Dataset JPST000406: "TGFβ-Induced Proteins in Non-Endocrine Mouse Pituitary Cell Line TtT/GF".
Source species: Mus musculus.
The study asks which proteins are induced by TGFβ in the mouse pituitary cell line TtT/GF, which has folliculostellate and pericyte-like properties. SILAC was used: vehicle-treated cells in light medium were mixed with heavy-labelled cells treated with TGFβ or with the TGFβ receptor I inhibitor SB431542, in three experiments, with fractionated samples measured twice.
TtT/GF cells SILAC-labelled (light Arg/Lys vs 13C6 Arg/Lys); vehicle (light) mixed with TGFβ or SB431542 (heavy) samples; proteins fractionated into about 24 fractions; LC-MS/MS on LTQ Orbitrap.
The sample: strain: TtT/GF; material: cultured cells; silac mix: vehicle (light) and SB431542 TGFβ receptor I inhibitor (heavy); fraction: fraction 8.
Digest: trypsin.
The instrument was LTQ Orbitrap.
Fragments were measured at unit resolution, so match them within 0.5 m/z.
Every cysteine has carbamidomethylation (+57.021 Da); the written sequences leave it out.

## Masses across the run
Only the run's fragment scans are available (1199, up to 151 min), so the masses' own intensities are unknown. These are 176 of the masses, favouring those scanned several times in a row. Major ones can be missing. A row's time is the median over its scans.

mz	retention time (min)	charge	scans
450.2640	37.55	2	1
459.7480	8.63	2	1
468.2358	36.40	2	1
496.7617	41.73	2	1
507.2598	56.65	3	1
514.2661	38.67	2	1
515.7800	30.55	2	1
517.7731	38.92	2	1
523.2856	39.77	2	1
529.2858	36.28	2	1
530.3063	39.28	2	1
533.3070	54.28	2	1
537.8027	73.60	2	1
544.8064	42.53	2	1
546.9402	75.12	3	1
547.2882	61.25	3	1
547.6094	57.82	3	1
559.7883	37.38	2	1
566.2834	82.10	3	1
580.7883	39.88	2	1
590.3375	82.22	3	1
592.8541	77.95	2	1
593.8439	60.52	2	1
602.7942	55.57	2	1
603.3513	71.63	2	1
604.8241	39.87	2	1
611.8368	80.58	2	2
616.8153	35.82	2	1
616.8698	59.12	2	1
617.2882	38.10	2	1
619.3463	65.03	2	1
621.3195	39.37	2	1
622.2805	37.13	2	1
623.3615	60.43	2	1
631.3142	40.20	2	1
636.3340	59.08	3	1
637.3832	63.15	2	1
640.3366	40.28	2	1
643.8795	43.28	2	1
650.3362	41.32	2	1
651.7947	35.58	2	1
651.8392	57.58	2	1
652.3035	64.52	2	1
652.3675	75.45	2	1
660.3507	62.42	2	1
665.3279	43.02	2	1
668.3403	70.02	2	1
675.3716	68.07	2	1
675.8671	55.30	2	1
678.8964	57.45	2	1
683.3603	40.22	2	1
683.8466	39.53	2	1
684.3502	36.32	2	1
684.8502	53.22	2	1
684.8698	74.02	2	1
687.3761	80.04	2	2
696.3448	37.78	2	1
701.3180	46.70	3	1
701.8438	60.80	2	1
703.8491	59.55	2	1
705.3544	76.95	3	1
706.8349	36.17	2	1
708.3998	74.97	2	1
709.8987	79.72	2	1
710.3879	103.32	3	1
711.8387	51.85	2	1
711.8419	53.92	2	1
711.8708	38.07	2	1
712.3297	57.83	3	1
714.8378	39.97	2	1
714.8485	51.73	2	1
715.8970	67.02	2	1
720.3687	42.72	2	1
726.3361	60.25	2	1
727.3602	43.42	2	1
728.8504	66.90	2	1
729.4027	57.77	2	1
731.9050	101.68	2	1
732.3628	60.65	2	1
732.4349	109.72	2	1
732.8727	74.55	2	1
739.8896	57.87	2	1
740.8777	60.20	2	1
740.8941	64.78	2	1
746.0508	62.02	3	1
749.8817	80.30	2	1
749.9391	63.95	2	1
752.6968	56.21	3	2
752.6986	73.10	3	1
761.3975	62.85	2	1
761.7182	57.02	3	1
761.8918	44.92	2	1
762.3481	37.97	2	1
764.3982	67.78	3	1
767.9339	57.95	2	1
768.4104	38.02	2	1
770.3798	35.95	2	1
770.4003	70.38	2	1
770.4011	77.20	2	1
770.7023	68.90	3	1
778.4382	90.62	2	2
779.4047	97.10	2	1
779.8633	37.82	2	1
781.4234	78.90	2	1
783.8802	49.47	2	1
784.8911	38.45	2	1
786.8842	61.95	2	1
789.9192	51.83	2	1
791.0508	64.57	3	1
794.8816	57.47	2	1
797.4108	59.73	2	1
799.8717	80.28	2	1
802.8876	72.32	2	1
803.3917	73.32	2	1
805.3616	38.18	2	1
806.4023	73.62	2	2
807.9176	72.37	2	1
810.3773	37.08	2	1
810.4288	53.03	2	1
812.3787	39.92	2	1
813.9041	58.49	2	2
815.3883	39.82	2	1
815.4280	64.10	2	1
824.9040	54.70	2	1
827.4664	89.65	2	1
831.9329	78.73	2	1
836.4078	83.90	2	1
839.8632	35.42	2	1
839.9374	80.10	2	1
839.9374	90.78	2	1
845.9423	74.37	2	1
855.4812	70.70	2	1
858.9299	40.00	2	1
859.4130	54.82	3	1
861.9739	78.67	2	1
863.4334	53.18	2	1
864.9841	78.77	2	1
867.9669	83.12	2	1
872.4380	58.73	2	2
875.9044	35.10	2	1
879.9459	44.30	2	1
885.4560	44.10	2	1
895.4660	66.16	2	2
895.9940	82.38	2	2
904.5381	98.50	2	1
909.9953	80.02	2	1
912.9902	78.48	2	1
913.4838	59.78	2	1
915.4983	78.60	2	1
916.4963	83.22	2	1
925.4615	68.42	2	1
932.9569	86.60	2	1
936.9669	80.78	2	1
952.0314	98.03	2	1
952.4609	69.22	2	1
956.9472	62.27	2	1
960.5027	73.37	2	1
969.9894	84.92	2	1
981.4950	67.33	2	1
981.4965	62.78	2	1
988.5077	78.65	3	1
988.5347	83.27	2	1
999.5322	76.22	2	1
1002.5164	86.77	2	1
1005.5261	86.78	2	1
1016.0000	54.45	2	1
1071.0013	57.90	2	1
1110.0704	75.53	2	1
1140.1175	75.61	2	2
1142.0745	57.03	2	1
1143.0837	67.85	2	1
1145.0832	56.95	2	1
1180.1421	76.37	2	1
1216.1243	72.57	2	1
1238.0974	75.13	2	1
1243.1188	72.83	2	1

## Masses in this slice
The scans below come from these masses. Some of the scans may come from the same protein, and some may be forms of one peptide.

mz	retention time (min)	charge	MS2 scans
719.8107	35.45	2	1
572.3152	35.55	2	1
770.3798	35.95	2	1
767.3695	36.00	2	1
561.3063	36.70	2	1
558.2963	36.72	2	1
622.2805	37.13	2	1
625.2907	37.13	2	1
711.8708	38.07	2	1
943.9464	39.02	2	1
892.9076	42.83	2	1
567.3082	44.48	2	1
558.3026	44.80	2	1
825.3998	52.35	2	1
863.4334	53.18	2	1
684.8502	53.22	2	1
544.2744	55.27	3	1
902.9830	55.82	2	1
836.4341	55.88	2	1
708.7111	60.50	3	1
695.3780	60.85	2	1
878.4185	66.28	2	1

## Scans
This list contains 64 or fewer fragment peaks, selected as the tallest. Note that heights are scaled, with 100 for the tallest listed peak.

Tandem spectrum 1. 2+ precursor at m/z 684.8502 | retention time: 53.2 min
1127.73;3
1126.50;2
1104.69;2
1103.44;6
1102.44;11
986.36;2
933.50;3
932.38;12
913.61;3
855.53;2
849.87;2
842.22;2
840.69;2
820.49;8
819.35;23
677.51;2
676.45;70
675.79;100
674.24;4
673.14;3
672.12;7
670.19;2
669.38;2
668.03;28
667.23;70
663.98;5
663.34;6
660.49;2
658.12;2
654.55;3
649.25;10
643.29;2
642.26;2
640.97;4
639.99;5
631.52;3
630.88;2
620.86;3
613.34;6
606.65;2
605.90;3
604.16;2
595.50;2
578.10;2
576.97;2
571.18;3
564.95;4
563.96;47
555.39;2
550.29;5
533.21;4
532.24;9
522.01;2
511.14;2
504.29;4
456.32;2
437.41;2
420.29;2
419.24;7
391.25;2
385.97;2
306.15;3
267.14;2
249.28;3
Potential peptides:
  EHGLIFMETSAK(+6) (tentative)
Assignments: 672.12 (y6), 819.35 (y7), 932.38 (y8), 1102.44 (y10), 267.14 (b2), 550.29 (b5), 306.15 (b3-H2O), 419.24 (b4-H2O), 532.24 (b5-H2O), 675.79 (parent-H2O 2+), 420.29 (b4-H2O iso1), 533.21 (b5-H2O iso1), 673.14 (y6 iso1), 820.49 (y7 iso1), 933.50 (y8 iso1), 1103.44 (y10 iso1)

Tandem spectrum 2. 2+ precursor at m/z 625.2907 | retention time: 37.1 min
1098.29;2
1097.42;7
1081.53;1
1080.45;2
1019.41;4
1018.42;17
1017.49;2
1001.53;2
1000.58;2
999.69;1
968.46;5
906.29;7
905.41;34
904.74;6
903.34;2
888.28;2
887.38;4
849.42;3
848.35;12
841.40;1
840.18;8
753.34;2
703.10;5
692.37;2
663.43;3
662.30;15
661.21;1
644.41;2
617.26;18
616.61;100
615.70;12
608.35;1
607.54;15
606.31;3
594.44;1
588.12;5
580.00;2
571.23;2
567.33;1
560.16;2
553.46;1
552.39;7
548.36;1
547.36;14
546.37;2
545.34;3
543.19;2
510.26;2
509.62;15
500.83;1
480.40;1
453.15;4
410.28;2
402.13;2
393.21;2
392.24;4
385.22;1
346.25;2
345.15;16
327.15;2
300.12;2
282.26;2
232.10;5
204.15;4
Potential peptides:
  CALGWDHQEK(+6) (confident)
Assignments: 410.28 (y3), 547.36 (y4), 662.30 (y5), 848.35 (y6), 905.41 (y7), 453.15 (y7 2+), 1018.42 (y8), 509.62 (y8 2+), 545.34 (y9 2+), 232.10 (b2), 345.15 (b3), 402.13 (b4), 588.12 (b5), 703.10 (b6), 840.18 (b7), 968.46 (b8), 1097.42 (b9), 392.24 (y3-H2O), 644.41 (y5-H2O), 887.38 (y7-H2O), 1000.58 (y8-H2O), 204.15 (a2), 560.16 (a5), 616.61 (parent-H2O 2+), 617.26 (parent-NH3 2+), 548.36 (y4 iso1), 663.43 (y5 iso1), 849.42 (y6 iso1), 906.29 (y7 iso1), 1019.41 (y8 iso1), 1098.29 (b9 iso1)

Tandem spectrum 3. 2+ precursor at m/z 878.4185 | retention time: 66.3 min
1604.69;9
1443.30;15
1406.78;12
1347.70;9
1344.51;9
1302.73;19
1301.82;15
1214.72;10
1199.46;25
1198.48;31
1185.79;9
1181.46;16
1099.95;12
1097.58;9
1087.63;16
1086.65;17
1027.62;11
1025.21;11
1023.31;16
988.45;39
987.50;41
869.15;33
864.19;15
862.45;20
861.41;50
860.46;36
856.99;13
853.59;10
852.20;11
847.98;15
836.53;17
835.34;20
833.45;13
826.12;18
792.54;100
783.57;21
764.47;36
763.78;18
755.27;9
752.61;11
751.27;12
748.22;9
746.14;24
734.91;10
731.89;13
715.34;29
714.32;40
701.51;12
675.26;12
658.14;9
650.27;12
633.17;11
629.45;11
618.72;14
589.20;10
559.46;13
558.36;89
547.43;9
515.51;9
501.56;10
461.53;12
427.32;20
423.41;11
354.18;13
Potential peptides:
  TAGPQSQVLCGVMMDR(+6) (confident)
Assignments: 427.32 (y3), 558.36 (y4), 714.32 (y6), 987.50 (y8), 1086.65 (y9), 1214.72 (y10), 1301.82 (y11), 792.54 (y14 2+), 1198.48 (b12), 869.15 (parent-H2O 2+), 559.46 (y4 iso1), 1199.46 (b12 iso1)

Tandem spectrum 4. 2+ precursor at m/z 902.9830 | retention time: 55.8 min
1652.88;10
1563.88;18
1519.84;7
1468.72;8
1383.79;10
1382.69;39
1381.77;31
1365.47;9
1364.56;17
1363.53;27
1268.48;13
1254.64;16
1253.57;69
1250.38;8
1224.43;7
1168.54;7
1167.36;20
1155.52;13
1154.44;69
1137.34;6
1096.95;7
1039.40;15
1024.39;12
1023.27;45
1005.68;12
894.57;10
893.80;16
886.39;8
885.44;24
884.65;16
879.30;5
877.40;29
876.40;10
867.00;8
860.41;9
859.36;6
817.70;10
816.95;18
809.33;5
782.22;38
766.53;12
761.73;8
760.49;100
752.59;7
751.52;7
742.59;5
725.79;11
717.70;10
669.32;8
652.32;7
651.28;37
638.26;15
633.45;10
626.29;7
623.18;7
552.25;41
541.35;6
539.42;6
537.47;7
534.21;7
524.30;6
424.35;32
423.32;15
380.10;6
Potential peptides:
  TAIHEVMEQQTISIAK(+6) (confident)
Assignments: 424.35 (y4), 537.47 (y5), 638.26 (y6), 766.53 (y7), 1023.27 (y9), 1154.44 (y10), 1253.57 (y11), 1382.69 (y12), 1519.84 (y13), 760.49 (y13 2+), 816.95 (y14 2+), 423.32 (b4), 552.25 (b5), 651.28 (b6), 782.22 (b7), 1039.40 (b9), 1167.36 (b10), 1268.48 (b11), 1381.77 (b12), 1468.72 (b13), 1652.88 (b15), 876.40 (y8-H2O), 877.40 (y8-NH3), 751.52 (y13-H2O 2+), 534.21 (b5-H2O), 1250.38 (b11-H2O), 1363.53 (b12-H2O), 1563.88 (b14-H2O), 524.30 (a5), 623.18 (a6), 893.80 (parent-H2O 2+), 652.32 (b6 iso1), 1024.39 (y9 iso1), 1155.52 (y10 iso1), 1168.54 (b10 iso1), 1254.64 (y11 iso1), 1383.79 (y12 iso1)

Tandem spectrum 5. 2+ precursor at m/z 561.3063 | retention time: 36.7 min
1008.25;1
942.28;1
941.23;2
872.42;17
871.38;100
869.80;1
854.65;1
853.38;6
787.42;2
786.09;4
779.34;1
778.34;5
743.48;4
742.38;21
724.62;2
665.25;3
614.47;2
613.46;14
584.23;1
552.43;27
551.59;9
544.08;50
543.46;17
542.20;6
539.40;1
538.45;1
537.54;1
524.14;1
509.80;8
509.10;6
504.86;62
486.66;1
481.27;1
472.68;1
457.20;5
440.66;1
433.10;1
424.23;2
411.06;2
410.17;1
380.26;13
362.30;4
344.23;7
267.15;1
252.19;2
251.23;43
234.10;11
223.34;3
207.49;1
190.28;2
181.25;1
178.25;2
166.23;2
Potential peptides:
  LHEEGVIYR(+6) (confident)
Assignments: 344.23 (y2), 457.20 (y3), 613.46 (y5), 742.38 (y6), 871.38 (y7), 504.86 (y8 2+), 251.23 (b2), 380.26 (b3), 509.10 (b4), 665.25 (b6), 778.34 (b7), 941.23 (b8), 853.38 (y7-H2O), 234.10 (b2-NH3), 362.30 (b3-H2O), 552.43 (parent-H2O 2+), 614.47 (y5 iso1), 743.48 (y6 iso1), 779.34 (b7 iso1), 872.42 (y7 iso1), 942.28 (b8 iso1)

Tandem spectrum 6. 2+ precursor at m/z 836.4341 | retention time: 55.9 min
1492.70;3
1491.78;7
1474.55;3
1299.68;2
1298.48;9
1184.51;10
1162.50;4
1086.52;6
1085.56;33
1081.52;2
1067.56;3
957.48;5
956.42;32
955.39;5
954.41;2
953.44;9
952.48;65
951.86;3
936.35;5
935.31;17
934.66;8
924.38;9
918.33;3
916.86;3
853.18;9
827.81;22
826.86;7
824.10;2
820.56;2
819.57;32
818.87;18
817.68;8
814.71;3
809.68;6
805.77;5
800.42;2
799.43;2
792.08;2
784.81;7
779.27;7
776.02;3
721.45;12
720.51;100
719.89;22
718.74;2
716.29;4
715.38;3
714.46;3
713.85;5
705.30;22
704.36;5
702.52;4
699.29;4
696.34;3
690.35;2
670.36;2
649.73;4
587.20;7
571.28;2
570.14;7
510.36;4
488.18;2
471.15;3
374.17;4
Potential peptides:
  NMQNVEHVPLTLDR(+6) (confident)
Assignments: 510.36 (y4), 720.51 (y6), 819.57 (y7), 956.42 (y8), 1085.56 (y9), 1184.51 (y10), 1298.48 (y11), 713.85 (y12 2+), 374.17 (b3), 488.18 (b4), 587.20 (b5), 716.29 (b6), 853.18 (b7), 952.48 (b8), 1162.50 (b10), 1491.78 (b13), 702.52 (y6-H2O), 1067.56 (y9-H2O), 471.15 (b4-NH3), 570.14 (b5-NH3), 699.29 (b6-NH3), 935.31 (b8-NH3), 1474.55 (b13-NH3), 924.38 (a8), 705.30 (y12-H2O 2+ or y12-NH3 2+), 571.28 (b5-NH3 iso1), 721.45 (y6 iso1), 820.56 (y7 iso1), 936.35 (b8-NH3 iso1), 953.44 (b8 iso1), 957.48 (y8 iso1), 1086.52 (y9 iso1), 1492.70 (b13 iso1)

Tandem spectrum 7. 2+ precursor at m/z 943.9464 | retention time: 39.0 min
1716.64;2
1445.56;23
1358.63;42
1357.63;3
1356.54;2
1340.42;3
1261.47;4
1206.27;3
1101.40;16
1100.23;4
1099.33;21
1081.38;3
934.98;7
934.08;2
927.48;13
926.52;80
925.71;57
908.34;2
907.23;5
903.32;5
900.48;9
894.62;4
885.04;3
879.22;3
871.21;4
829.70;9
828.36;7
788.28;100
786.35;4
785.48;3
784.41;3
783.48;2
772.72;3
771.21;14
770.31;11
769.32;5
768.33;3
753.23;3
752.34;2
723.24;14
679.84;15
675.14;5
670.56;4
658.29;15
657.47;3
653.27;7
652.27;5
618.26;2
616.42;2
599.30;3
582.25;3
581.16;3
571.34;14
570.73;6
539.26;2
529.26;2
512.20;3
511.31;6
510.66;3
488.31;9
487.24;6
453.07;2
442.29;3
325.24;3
Potential peptides:
  EVNVSPCPTDPCQLHK(+6) (confident)
Assignments: 788.28 (y6), 903.32 (y7), 1101.40 (y9), 1261.47 (y10), 1358.63 (y11), 679.84 (y11 2+), 1445.56 (y12), 723.24 (y12 2+), 772.72 (y13 2+), 829.70 (y14 2+), 879.22 (y15 2+), 529.26 (b5), 786.35 (b7), 1099.33 (b10), 1356.54 (b12), 770.31 (y6-H2O), 771.21 (y6-NH3), 1340.42 (y11-H2O), 768.33 (b7-H2O), 769.32 (b7-NH3), 1081.38 (b10-H2O), 1716.64 (b15-H2O), 934.98 (parent-H2O 2+), 1100.23 (b10 iso1)

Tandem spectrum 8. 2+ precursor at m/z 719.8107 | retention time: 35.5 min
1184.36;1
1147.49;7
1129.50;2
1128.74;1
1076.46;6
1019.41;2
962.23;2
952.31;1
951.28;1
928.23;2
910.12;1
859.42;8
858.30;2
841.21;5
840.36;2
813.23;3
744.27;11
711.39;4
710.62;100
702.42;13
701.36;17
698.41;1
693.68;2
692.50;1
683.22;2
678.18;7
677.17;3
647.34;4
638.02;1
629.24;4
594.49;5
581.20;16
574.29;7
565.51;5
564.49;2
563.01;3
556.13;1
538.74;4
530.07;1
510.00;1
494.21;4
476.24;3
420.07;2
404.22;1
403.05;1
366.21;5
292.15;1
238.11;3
Potential peptides:
  QYAGCDYSQQGR(+6) (confident)
Assignments: 238.11 (y2), 366.21 (y3), 494.21 (y4), 581.20 (y5), 744.27 (y6), 859.42 (y7), 1019.41 (y8), 1076.46 (y9), 538.74 (y9 2+), 1147.49 (y10), 574.29 (y10 2+), 858.30 (b7), 476.24 (y4-H2O), 677.17 (b6-H2O), 678.18 (b6-NH3), 841.21 (b7-NH3), 710.62 (parent-H2O 2+)

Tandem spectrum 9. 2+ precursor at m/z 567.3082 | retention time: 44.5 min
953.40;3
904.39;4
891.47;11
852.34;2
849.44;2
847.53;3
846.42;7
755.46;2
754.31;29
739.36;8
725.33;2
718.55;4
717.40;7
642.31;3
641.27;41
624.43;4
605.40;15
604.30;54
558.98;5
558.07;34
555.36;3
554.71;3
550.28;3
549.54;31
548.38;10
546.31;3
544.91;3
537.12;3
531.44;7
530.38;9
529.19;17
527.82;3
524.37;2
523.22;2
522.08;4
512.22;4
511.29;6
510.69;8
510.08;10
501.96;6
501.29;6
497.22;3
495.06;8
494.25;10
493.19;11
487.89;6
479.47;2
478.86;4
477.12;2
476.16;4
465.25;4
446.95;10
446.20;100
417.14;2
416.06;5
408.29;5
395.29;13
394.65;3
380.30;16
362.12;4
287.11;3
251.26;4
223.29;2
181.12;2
Potential peptides:
  LEHIMDLTR(+6) (confident)
Assignments: 181.12 (y1), 395.29 (y3), 510.08 (y4), 641.27 (y5), 754.31 (y6), 891.47 (y7), 446.20 (y7 2+), 380.30 (b3), 493.19 (b4), 739.36 (b6), 852.34 (b7), 953.40 (b8), 362.12 (b3-H2O), 465.25 (a4), 558.07 (parent-H2O 2+), 642.31 (y5 iso1), 755.46 (y6 iso1)

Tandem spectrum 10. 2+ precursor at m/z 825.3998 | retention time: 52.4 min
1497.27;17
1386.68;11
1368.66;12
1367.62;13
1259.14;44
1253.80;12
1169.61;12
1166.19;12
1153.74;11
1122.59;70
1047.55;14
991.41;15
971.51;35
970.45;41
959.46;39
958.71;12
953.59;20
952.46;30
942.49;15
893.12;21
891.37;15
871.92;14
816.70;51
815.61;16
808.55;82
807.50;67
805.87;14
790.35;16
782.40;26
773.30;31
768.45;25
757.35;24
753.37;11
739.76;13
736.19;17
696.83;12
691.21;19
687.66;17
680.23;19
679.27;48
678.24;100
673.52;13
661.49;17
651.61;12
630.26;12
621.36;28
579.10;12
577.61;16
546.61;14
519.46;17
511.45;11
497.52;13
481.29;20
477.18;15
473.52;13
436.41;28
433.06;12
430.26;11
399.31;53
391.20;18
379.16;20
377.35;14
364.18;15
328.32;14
Potential peptides:
  NYLHYSLYDQAEK(+6) (confident)
Assignments: 481.29 (y4), 959.46 (y8), 1122.59 (y9), 630.26 (y10 2+), 768.45 (y12 2+), 391.20 (b3), 691.21 (b5), 891.37 (b7), 1169.61 (b9), 942.49 (y8-NH3), 816.70 (parent-H2O 2+)

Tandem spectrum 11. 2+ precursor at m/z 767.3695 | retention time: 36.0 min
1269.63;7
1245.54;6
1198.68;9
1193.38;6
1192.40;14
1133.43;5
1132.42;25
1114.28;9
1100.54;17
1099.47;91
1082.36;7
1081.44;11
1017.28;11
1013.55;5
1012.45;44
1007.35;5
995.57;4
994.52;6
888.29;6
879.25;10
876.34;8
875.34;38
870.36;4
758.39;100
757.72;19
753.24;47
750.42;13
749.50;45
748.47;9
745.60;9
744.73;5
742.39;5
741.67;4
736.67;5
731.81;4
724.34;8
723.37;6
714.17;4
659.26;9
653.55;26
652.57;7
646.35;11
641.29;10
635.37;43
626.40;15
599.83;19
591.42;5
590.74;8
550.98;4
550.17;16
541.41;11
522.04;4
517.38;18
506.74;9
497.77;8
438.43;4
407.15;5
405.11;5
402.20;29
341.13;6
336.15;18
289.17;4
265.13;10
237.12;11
Potential peptides:
  TYAVSHTQEDLNR (confident)
Assignments: 289.17 (y2), 402.20 (y3), 517.38 (y4), 646.35 (y5), 875.34 (y7), 1012.45 (y8), 506.74 (y8 2+), 1099.47 (y9), 550.17 (y9 2+), 1198.68 (y10), 599.83 (y10 2+), 1269.63 (y11), 635.37 (y11 2+), 265.13 (b2), 336.15 (b3), 659.26 (b6), 888.29 (b8), 1017.28 (b9), 1132.42 (b10), 1245.54 (b11), 994.52 (y8-H2O), 497.77 (y8-H2O 2+), 1081.44 (y9-H2O), 541.41 (y9-H2O 2+), 590.74 (y10-H2O 2+), 626.40 (y11-H2O 2+), 641.29 (b6-H2O), 742.39 (b7-H2O), 870.36 (b8-H2O), 237.12 (a2), 407.15 (a4), 758.39 (parent-H2O 2+), 876.34 (y7 iso1), 995.57 (y8-H2O iso1), 1013.55 (y8 iso1), 1100.54 (y9 iso1), 1133.43 (b10 iso1)

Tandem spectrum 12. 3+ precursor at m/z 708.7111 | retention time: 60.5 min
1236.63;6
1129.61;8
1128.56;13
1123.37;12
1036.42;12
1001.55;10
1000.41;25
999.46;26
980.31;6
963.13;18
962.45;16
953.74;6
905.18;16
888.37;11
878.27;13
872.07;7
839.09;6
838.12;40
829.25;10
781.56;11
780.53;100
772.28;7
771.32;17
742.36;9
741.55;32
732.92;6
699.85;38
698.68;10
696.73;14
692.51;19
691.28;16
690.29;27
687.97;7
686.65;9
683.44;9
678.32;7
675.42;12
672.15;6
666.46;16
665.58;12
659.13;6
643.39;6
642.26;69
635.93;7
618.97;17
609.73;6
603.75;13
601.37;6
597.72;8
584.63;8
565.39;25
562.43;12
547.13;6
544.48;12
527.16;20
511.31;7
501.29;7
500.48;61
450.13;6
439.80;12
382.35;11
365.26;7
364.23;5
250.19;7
Potential peptides:
  SLDK(+6)DPLLLSGTHVMEGSGR(+6) (confident)
Assignments: 382.35 (y4), 511.31 (y5), 642.26 (y6), 741.55 (y7), 878.27 (y8), 439.80 (y8 2+), 1036.42 (y10), 1123.37 (y11), 562.43 (y11 2+), 1236.63 (y12), 618.97 (y12 2+), 675.42 (y13 2+), 780.53 (y15 2+), 838.12 (y16 2+), 905.18 (y17 2+), 603.75 (y17 3+), 450.13 (b4), 565.39 (b5), 888.37 (b8), 692.51 (b13 2+), 872.07 (b16 2+), 364.23 (y4-H2O), 365.26 (y4-NH3), 666.46 (y13-H2O 2+), 953.74 (y18-H2O 2+), 683.44 (b13-H2O 2+), 732.92 (b14-H2O 2+), 962.45 (y18 2+ or y9-NH3), 643.39 (y6 iso1), 742.36 (y7 iso1)

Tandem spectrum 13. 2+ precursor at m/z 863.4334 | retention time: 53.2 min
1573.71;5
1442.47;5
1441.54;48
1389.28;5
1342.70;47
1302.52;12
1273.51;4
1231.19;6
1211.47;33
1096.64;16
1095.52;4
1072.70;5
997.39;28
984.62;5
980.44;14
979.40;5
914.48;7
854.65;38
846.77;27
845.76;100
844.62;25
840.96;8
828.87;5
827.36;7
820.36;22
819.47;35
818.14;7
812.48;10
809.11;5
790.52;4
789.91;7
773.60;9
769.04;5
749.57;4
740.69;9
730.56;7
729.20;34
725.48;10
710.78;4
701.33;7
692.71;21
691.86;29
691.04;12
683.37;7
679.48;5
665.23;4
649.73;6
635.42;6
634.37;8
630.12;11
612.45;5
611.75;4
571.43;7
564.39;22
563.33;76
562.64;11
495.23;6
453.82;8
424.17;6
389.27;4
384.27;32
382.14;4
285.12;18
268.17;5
Potential peptides:
  FHVMDVQGSTEASAIK(+6) (confident)
Assignments: 424.17 (y4), 495.23 (y5), 725.48 (y7), 812.48 (y8), 997.39 (y10), 1096.64 (y11), 1211.47 (y12), 1342.70 (y13), 1441.54 (y14), 789.91 (y15 2+), 285.12 (b2), 384.27 (b3), 630.12 (b5), 729.20 (b6), 914.48 (b8), 1302.52 (b12), 1573.71 (b15), 979.40 (y10-H2O), 980.44 (y10-NH3), 701.33 (a6), 854.65 (parent-H2O 2+)

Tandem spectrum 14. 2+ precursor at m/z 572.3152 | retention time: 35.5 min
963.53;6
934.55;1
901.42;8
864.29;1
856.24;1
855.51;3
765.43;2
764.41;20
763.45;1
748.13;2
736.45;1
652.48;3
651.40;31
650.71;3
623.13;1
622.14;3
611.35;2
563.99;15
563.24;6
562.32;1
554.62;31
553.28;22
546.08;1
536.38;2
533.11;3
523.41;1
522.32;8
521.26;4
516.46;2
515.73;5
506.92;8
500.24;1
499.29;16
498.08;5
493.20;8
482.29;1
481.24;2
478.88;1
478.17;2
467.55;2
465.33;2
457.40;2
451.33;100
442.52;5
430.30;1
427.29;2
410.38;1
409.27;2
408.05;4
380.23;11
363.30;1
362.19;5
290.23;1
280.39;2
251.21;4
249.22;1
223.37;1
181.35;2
Potential peptides:
  LEHLENQVR(+6) (confident)
Assignments: 408.05 (y3), 522.32 (y4), 651.40 (y5), 764.41 (y6), 901.42 (y7), 451.33 (y7 2+), 515.73 (y8 2+), 380.23 (b3), 493.20 (b4), 622.14 (b5), 963.53 (b8), 506.92 (y8-H2O 2+), 362.19 (b3-H2O), 563.24 (parent-H2O 2+), 363.30 (b3-H2O iso1), 523.41 (y4 iso1), 623.13 (b5 iso1), 652.48 (y5 iso1), 765.43 (y6 iso1)

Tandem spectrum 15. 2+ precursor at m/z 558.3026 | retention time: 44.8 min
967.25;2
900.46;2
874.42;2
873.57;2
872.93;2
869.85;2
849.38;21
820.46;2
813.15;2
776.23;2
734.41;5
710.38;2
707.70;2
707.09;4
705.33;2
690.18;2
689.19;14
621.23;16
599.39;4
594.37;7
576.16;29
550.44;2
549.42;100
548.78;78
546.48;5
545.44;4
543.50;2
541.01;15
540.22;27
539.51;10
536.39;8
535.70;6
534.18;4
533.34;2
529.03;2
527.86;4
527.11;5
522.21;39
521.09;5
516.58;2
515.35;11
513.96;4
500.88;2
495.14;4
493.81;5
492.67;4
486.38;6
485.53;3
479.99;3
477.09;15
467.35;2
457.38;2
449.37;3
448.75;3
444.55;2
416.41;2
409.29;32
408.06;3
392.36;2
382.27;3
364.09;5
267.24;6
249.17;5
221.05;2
Potential peptides:
  EHDLVLPMR(+6) (confident)
Assignments: 409.29 (y3), 522.21 (y4), 621.23 (y5), 734.41 (y6), 849.38 (y7), 267.24 (b2), 382.27 (b3), 495.14 (b4), 594.37 (b5), 249.17 (b2-H2O), 364.09 (b3-H2O), 477.09 (b4-H2O), 576.16 (b5-H2O), 689.19 (b6-H2O), 549.42 (parent-H2O 2+), 690.18 (b6-H2O iso1)

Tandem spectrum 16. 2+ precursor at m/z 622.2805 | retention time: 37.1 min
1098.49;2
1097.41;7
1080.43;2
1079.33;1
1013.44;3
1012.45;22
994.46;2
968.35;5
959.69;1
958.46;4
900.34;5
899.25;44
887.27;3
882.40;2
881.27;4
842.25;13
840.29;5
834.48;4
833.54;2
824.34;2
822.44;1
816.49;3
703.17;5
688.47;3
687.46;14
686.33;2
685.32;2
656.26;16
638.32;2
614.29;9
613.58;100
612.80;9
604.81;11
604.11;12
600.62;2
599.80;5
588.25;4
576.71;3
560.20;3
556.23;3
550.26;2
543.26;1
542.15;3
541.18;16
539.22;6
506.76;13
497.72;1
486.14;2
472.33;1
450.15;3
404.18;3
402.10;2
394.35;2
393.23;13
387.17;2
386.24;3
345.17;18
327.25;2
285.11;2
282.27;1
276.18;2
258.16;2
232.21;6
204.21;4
Against scan 2, this peptide measures about 6.02 Da lighter. The peaks in common include scan 2's b3, b4, b5, b6, b7, b8 and b9. Shifted by that mass: scan 2's y3 to 404.18, y4 to 541.18, y5 to 656.26, y6 to 842.25, y7 to 899.25.
Potential peptides:
  CALGWDHQEK (confident)
Assignments: 404.18 (y3), 541.18 (y4), 656.26 (y5), 842.25 (y6), 899.25 (y7), 450.15 (y7 2+), 1012.45 (y8), 506.76 (y8 2+), 345.17 (b3), 402.10 (b4), 588.25 (b5), 703.17 (b6), 840.29 (b7), 968.35 (b8), 1097.41 (b9), 386.24 (y3-H2O), 638.32 (y5-H2O), 824.34 (y6-H2O), 881.27 (y7-H2O), 994.46 (y8-H2O), 685.32 (b6-H2O), 1080.43 (b9-NH3), 560.20 (a5), 613.58 (parent-H2O 2+), 542.15 (y4 iso1), 900.34 (y7 iso1), 1013.44 (y8 iso1), 1098.49 (b9 iso1)

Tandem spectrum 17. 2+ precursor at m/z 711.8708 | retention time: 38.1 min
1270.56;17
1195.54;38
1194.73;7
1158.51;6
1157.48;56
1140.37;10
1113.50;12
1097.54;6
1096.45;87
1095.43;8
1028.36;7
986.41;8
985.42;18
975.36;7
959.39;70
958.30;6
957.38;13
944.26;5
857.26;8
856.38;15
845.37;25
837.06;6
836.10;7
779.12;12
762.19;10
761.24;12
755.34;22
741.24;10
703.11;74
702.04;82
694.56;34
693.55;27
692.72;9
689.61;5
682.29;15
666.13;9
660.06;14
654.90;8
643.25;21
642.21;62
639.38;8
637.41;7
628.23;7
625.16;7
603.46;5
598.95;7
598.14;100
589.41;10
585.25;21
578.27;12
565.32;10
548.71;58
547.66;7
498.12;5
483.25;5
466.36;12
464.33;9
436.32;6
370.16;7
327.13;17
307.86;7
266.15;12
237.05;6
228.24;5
Potential peptides:
  NIVHNYSEAEIK(+6) (confident)
Assignments: 266.15 (y2), 466.36 (y4), 682.29 (y6), 845.37 (y7), 959.39 (y8), 1096.45 (y9), 548.71 (y9 2+), 1195.54 (y10), 598.14 (y10 2+), 654.90 (y11 2+), 228.24 (b2), 327.13 (b3), 464.33 (b4), 578.27 (b5), 741.24 (b6), 957.38 (b8), 1028.36 (b9), 1157.48 (b10), 1270.56 (b11), 589.41 (y10-H2O 2+), 1140.37 (b10-NH3), 436.32 (a4), 958.30 (b8 iso1), 1097.54 (y9 iso1), 1158.51 (b10 iso1)

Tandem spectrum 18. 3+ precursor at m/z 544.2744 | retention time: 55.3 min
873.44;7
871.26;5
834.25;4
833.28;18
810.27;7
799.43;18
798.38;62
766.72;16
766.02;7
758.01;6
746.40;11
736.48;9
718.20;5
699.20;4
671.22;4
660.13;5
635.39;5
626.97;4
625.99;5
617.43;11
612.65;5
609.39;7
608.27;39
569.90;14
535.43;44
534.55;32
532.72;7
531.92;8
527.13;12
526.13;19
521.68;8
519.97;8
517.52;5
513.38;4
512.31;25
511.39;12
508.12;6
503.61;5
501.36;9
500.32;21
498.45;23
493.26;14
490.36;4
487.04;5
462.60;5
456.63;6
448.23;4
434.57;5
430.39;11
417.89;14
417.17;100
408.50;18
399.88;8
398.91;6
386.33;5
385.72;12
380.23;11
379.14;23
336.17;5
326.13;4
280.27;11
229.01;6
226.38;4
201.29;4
Potential peptides:
  VPDHWYPQDLQAR(+6) (confident)
Assignments: 380.23 (y3), 493.26 (y4), 608.27 (y5), 736.48 (y6), 833.28 (y7), 417.17 (y7 2+), 766.72 (y12 2+), 635.39 (b5), 798.38 (b6), 448.23 (b7 2+), 512.31 (b8 2+), 569.90 (b9 2+), 617.43 (b10-H2O 2+), 609.39 (y5 iso1), 799.43 (b6 iso1), 834.25 (y7 iso1)

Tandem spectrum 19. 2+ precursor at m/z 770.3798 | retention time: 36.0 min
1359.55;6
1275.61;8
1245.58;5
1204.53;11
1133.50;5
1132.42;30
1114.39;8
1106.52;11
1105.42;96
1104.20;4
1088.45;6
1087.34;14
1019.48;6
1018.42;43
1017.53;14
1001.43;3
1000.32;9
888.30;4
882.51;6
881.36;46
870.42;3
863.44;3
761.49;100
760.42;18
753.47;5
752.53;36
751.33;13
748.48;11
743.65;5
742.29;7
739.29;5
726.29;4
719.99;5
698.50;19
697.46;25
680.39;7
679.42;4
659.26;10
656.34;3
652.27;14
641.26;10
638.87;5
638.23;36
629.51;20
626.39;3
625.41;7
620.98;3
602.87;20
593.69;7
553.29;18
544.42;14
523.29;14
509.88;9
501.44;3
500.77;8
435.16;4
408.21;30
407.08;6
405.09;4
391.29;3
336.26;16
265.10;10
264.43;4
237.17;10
Relative to scan 11, this peptide measures about 6.02 Da heavier. The peaks in common include that scan's b2, b3, b6, b8, b9, b10 and b11. Shifted by that mass: scan 11's y3 to 408.21, y4 to 523.29, y5 to 652.27, y7 to 881.36, y8 to 1018.42.
Potential peptides:
  TYAVSHTQEDLNR(+6) (confident)
Assignments: 408.21 (y3), 523.29 (y4), 652.27 (y5), 881.36 (y7), 1018.42 (y8), 509.88 (y8 2+), 1105.42 (y9), 553.29 (y9 2+), 1204.53 (y10), 602.87 (y10 2+), 1275.61 (y11), 638.23 (y11 2+), 719.99 (y12 2+), 265.10 (b2), 336.26 (b3), 435.16 (b4), 659.26 (b6), 760.42 (b7), 888.30 (b8), 1017.53 (b9), 1132.42 (b10), 1245.58 (b11), 1359.55 (b12), 863.44 (y7-H2O), 544.42 (y9-H2O 2+), 629.51 (y11-H2O 2+), 641.26 (b6-H2O), 742.29 (b7-H2O), 870.42 (b8-H2O), 1000.32 (b9-NH3), 1114.39 (b10-H2O), 237.17 (a2), 407.08 (a4), 761.49 (parent-H2O 2+), 882.51 (y7 iso1), 1019.48 (y8 iso1), 1106.52 (y9 iso1), 1133.50 (b10 iso1)

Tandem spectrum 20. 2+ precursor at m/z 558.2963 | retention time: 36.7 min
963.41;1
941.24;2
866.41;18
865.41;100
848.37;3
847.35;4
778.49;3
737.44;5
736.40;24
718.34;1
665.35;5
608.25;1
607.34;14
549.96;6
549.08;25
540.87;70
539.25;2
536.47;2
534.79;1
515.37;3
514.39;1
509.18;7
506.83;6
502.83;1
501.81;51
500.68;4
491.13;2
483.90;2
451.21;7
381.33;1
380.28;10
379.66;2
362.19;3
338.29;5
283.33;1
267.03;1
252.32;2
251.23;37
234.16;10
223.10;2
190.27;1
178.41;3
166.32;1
Relative to scan 5, this peptide measures about 6.02 Da lighter. Recurring here: that scan's b2, b3, b4, b6 and b7. Moved by the same mass: scan 5's y2 to 338.29, y3 to 451.21, y5 to 607.34, y6 to 736.40, y7 to 865.41.
Potential peptides:
  LHEEGVIYR (confident)
Assignments: 338.29 (y2), 451.21 (y3), 607.34 (y5), 736.40 (y6), 865.41 (y7), 501.81 (y8 2+), 251.23 (b2), 380.28 (b3), 509.18 (b4), 665.35 (b6), 778.49 (b7), 847.35 (y7-H2O), 234.16 (b2-NH3), 362.19 (b3-H2O), 223.10 (a2), 549.08 (parent-H2O 2+), 381.33 (b3 iso1), 608.25 (y5 iso1), 737.44 (y6 iso1), 866.41 (y7 iso1)

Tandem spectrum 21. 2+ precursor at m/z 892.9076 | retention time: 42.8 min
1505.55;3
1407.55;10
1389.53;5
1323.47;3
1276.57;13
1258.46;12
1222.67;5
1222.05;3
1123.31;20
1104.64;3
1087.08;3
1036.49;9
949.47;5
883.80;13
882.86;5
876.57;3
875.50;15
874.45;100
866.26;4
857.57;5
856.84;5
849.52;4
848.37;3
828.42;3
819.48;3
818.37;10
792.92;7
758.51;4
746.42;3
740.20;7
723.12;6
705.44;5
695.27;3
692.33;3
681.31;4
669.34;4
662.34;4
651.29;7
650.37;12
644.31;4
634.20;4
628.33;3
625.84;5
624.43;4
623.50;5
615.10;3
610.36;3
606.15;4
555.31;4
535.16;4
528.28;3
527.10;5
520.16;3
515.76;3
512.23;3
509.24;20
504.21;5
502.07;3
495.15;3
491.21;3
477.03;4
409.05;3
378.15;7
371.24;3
Potential peptides:
  EANFTVSSMHGDMPQK(+6) (confident)
Assignments: 378.15 (y3), 509.24 (y4), 681.31 (y6), 818.37 (y7), 1036.49 (y9), 1123.31 (y10), 1222.67 (y11), 1323.47 (y12), 792.92 (y14 2+), 828.42 (y15 2+), 662.34 (b6), 1104.64 (b10), 1276.57 (b12), 1407.55 (b13), 491.21 (y4-H2O), 644.31 (b6-H2O), 1258.46 (b12-H2O), 1389.53 (b13-H2O), 535.16 (a5), 634.20 (a6), 883.80 (parent-H2O 2+)

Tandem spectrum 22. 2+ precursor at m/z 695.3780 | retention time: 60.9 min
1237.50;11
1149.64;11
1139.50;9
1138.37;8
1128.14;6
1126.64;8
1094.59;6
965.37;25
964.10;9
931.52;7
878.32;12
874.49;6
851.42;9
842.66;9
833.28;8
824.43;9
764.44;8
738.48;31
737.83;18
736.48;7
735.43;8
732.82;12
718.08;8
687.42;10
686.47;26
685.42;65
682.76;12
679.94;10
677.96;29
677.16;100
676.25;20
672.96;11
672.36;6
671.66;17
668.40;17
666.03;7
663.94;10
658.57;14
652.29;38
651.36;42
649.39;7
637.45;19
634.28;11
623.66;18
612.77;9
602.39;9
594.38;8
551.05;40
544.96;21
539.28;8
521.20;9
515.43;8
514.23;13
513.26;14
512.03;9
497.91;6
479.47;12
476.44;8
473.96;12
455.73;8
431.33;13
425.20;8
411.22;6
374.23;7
Potential peptides:
  DTAHNLPEFIVK(+6) (confident)
Assignments: 738.48 (y6), 851.42 (y7), 965.37 (y8), 425.20 (b4), 539.28 (b5), 878.32 (b8), 1138.37 (b10), 1237.50 (b11), 521.20 (b5-H2O), 634.28 (b6-H2O)

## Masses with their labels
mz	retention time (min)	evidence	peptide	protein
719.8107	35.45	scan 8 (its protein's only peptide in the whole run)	QYAGCDYSQQGR(+6)	Yipf5 (rests on one peptide)
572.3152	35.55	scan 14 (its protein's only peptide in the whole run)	LEHLENQVR(+6)	Bri3bp (rests on one peptide)
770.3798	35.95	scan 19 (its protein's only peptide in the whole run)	TYAVSHTQEDLNR(+6)	Ugt1a7 (rests on one peptide)
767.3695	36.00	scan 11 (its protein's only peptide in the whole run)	TYAVSHTQEDLNR	Ugt1a7 (rests on one peptide)
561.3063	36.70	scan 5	LHEEGVIYR(+6)	Vars1
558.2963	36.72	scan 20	LHEEGVIYR	Vars1
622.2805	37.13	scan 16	CALGWDHQEK	Cttn
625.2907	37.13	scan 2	CALGWDHQEK(+6)	Cttn
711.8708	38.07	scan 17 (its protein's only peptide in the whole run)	NIVHNYSEAEIK(+6)	Epn1 (or a close relative) (rests on one peptide)
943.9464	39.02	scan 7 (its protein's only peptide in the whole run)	EVNVSPCPTDPCQLHK(+6)	Npc2 (rests on one peptide)
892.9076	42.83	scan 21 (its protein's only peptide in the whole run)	EANFTVSSMHGDMPQK(+6)	Eif4a3 (rests on one peptide)
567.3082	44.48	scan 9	LEHIMDLTR(+6)	Dync1h1
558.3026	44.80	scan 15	EHDLVLPMR(+6)	Fasn
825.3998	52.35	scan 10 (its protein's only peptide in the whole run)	NYLHYSLYDQAEK(+6)	Psmd3 (rests on one peptide)
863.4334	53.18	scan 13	FHVMDVQGSTEASAIK(+6)	Pdia4
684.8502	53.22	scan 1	EHGLIFMETSAK(+6) (uncertain)	Rab2a (or a close relative), if the peptide is right
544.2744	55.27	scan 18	VPDHWYPQDLQAR(+6)	Gstt1
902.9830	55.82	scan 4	TAIHEVMEQQTISIAK(+6)	Mcm7
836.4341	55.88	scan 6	NMQNVEHVPLTLDR(+6)	Psmb1
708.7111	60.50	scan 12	SLDK(+6)DPLLLSGTHVMEGSGR(+6)	Atp2b1
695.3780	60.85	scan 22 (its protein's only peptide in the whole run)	DTAHNLPEFIVK(+6)	Plxnb2 (rests on one peptide)
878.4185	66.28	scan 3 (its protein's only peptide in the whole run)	TAGPQSQVLCGVMMDR(+6)	Add1 (rests on one peptide)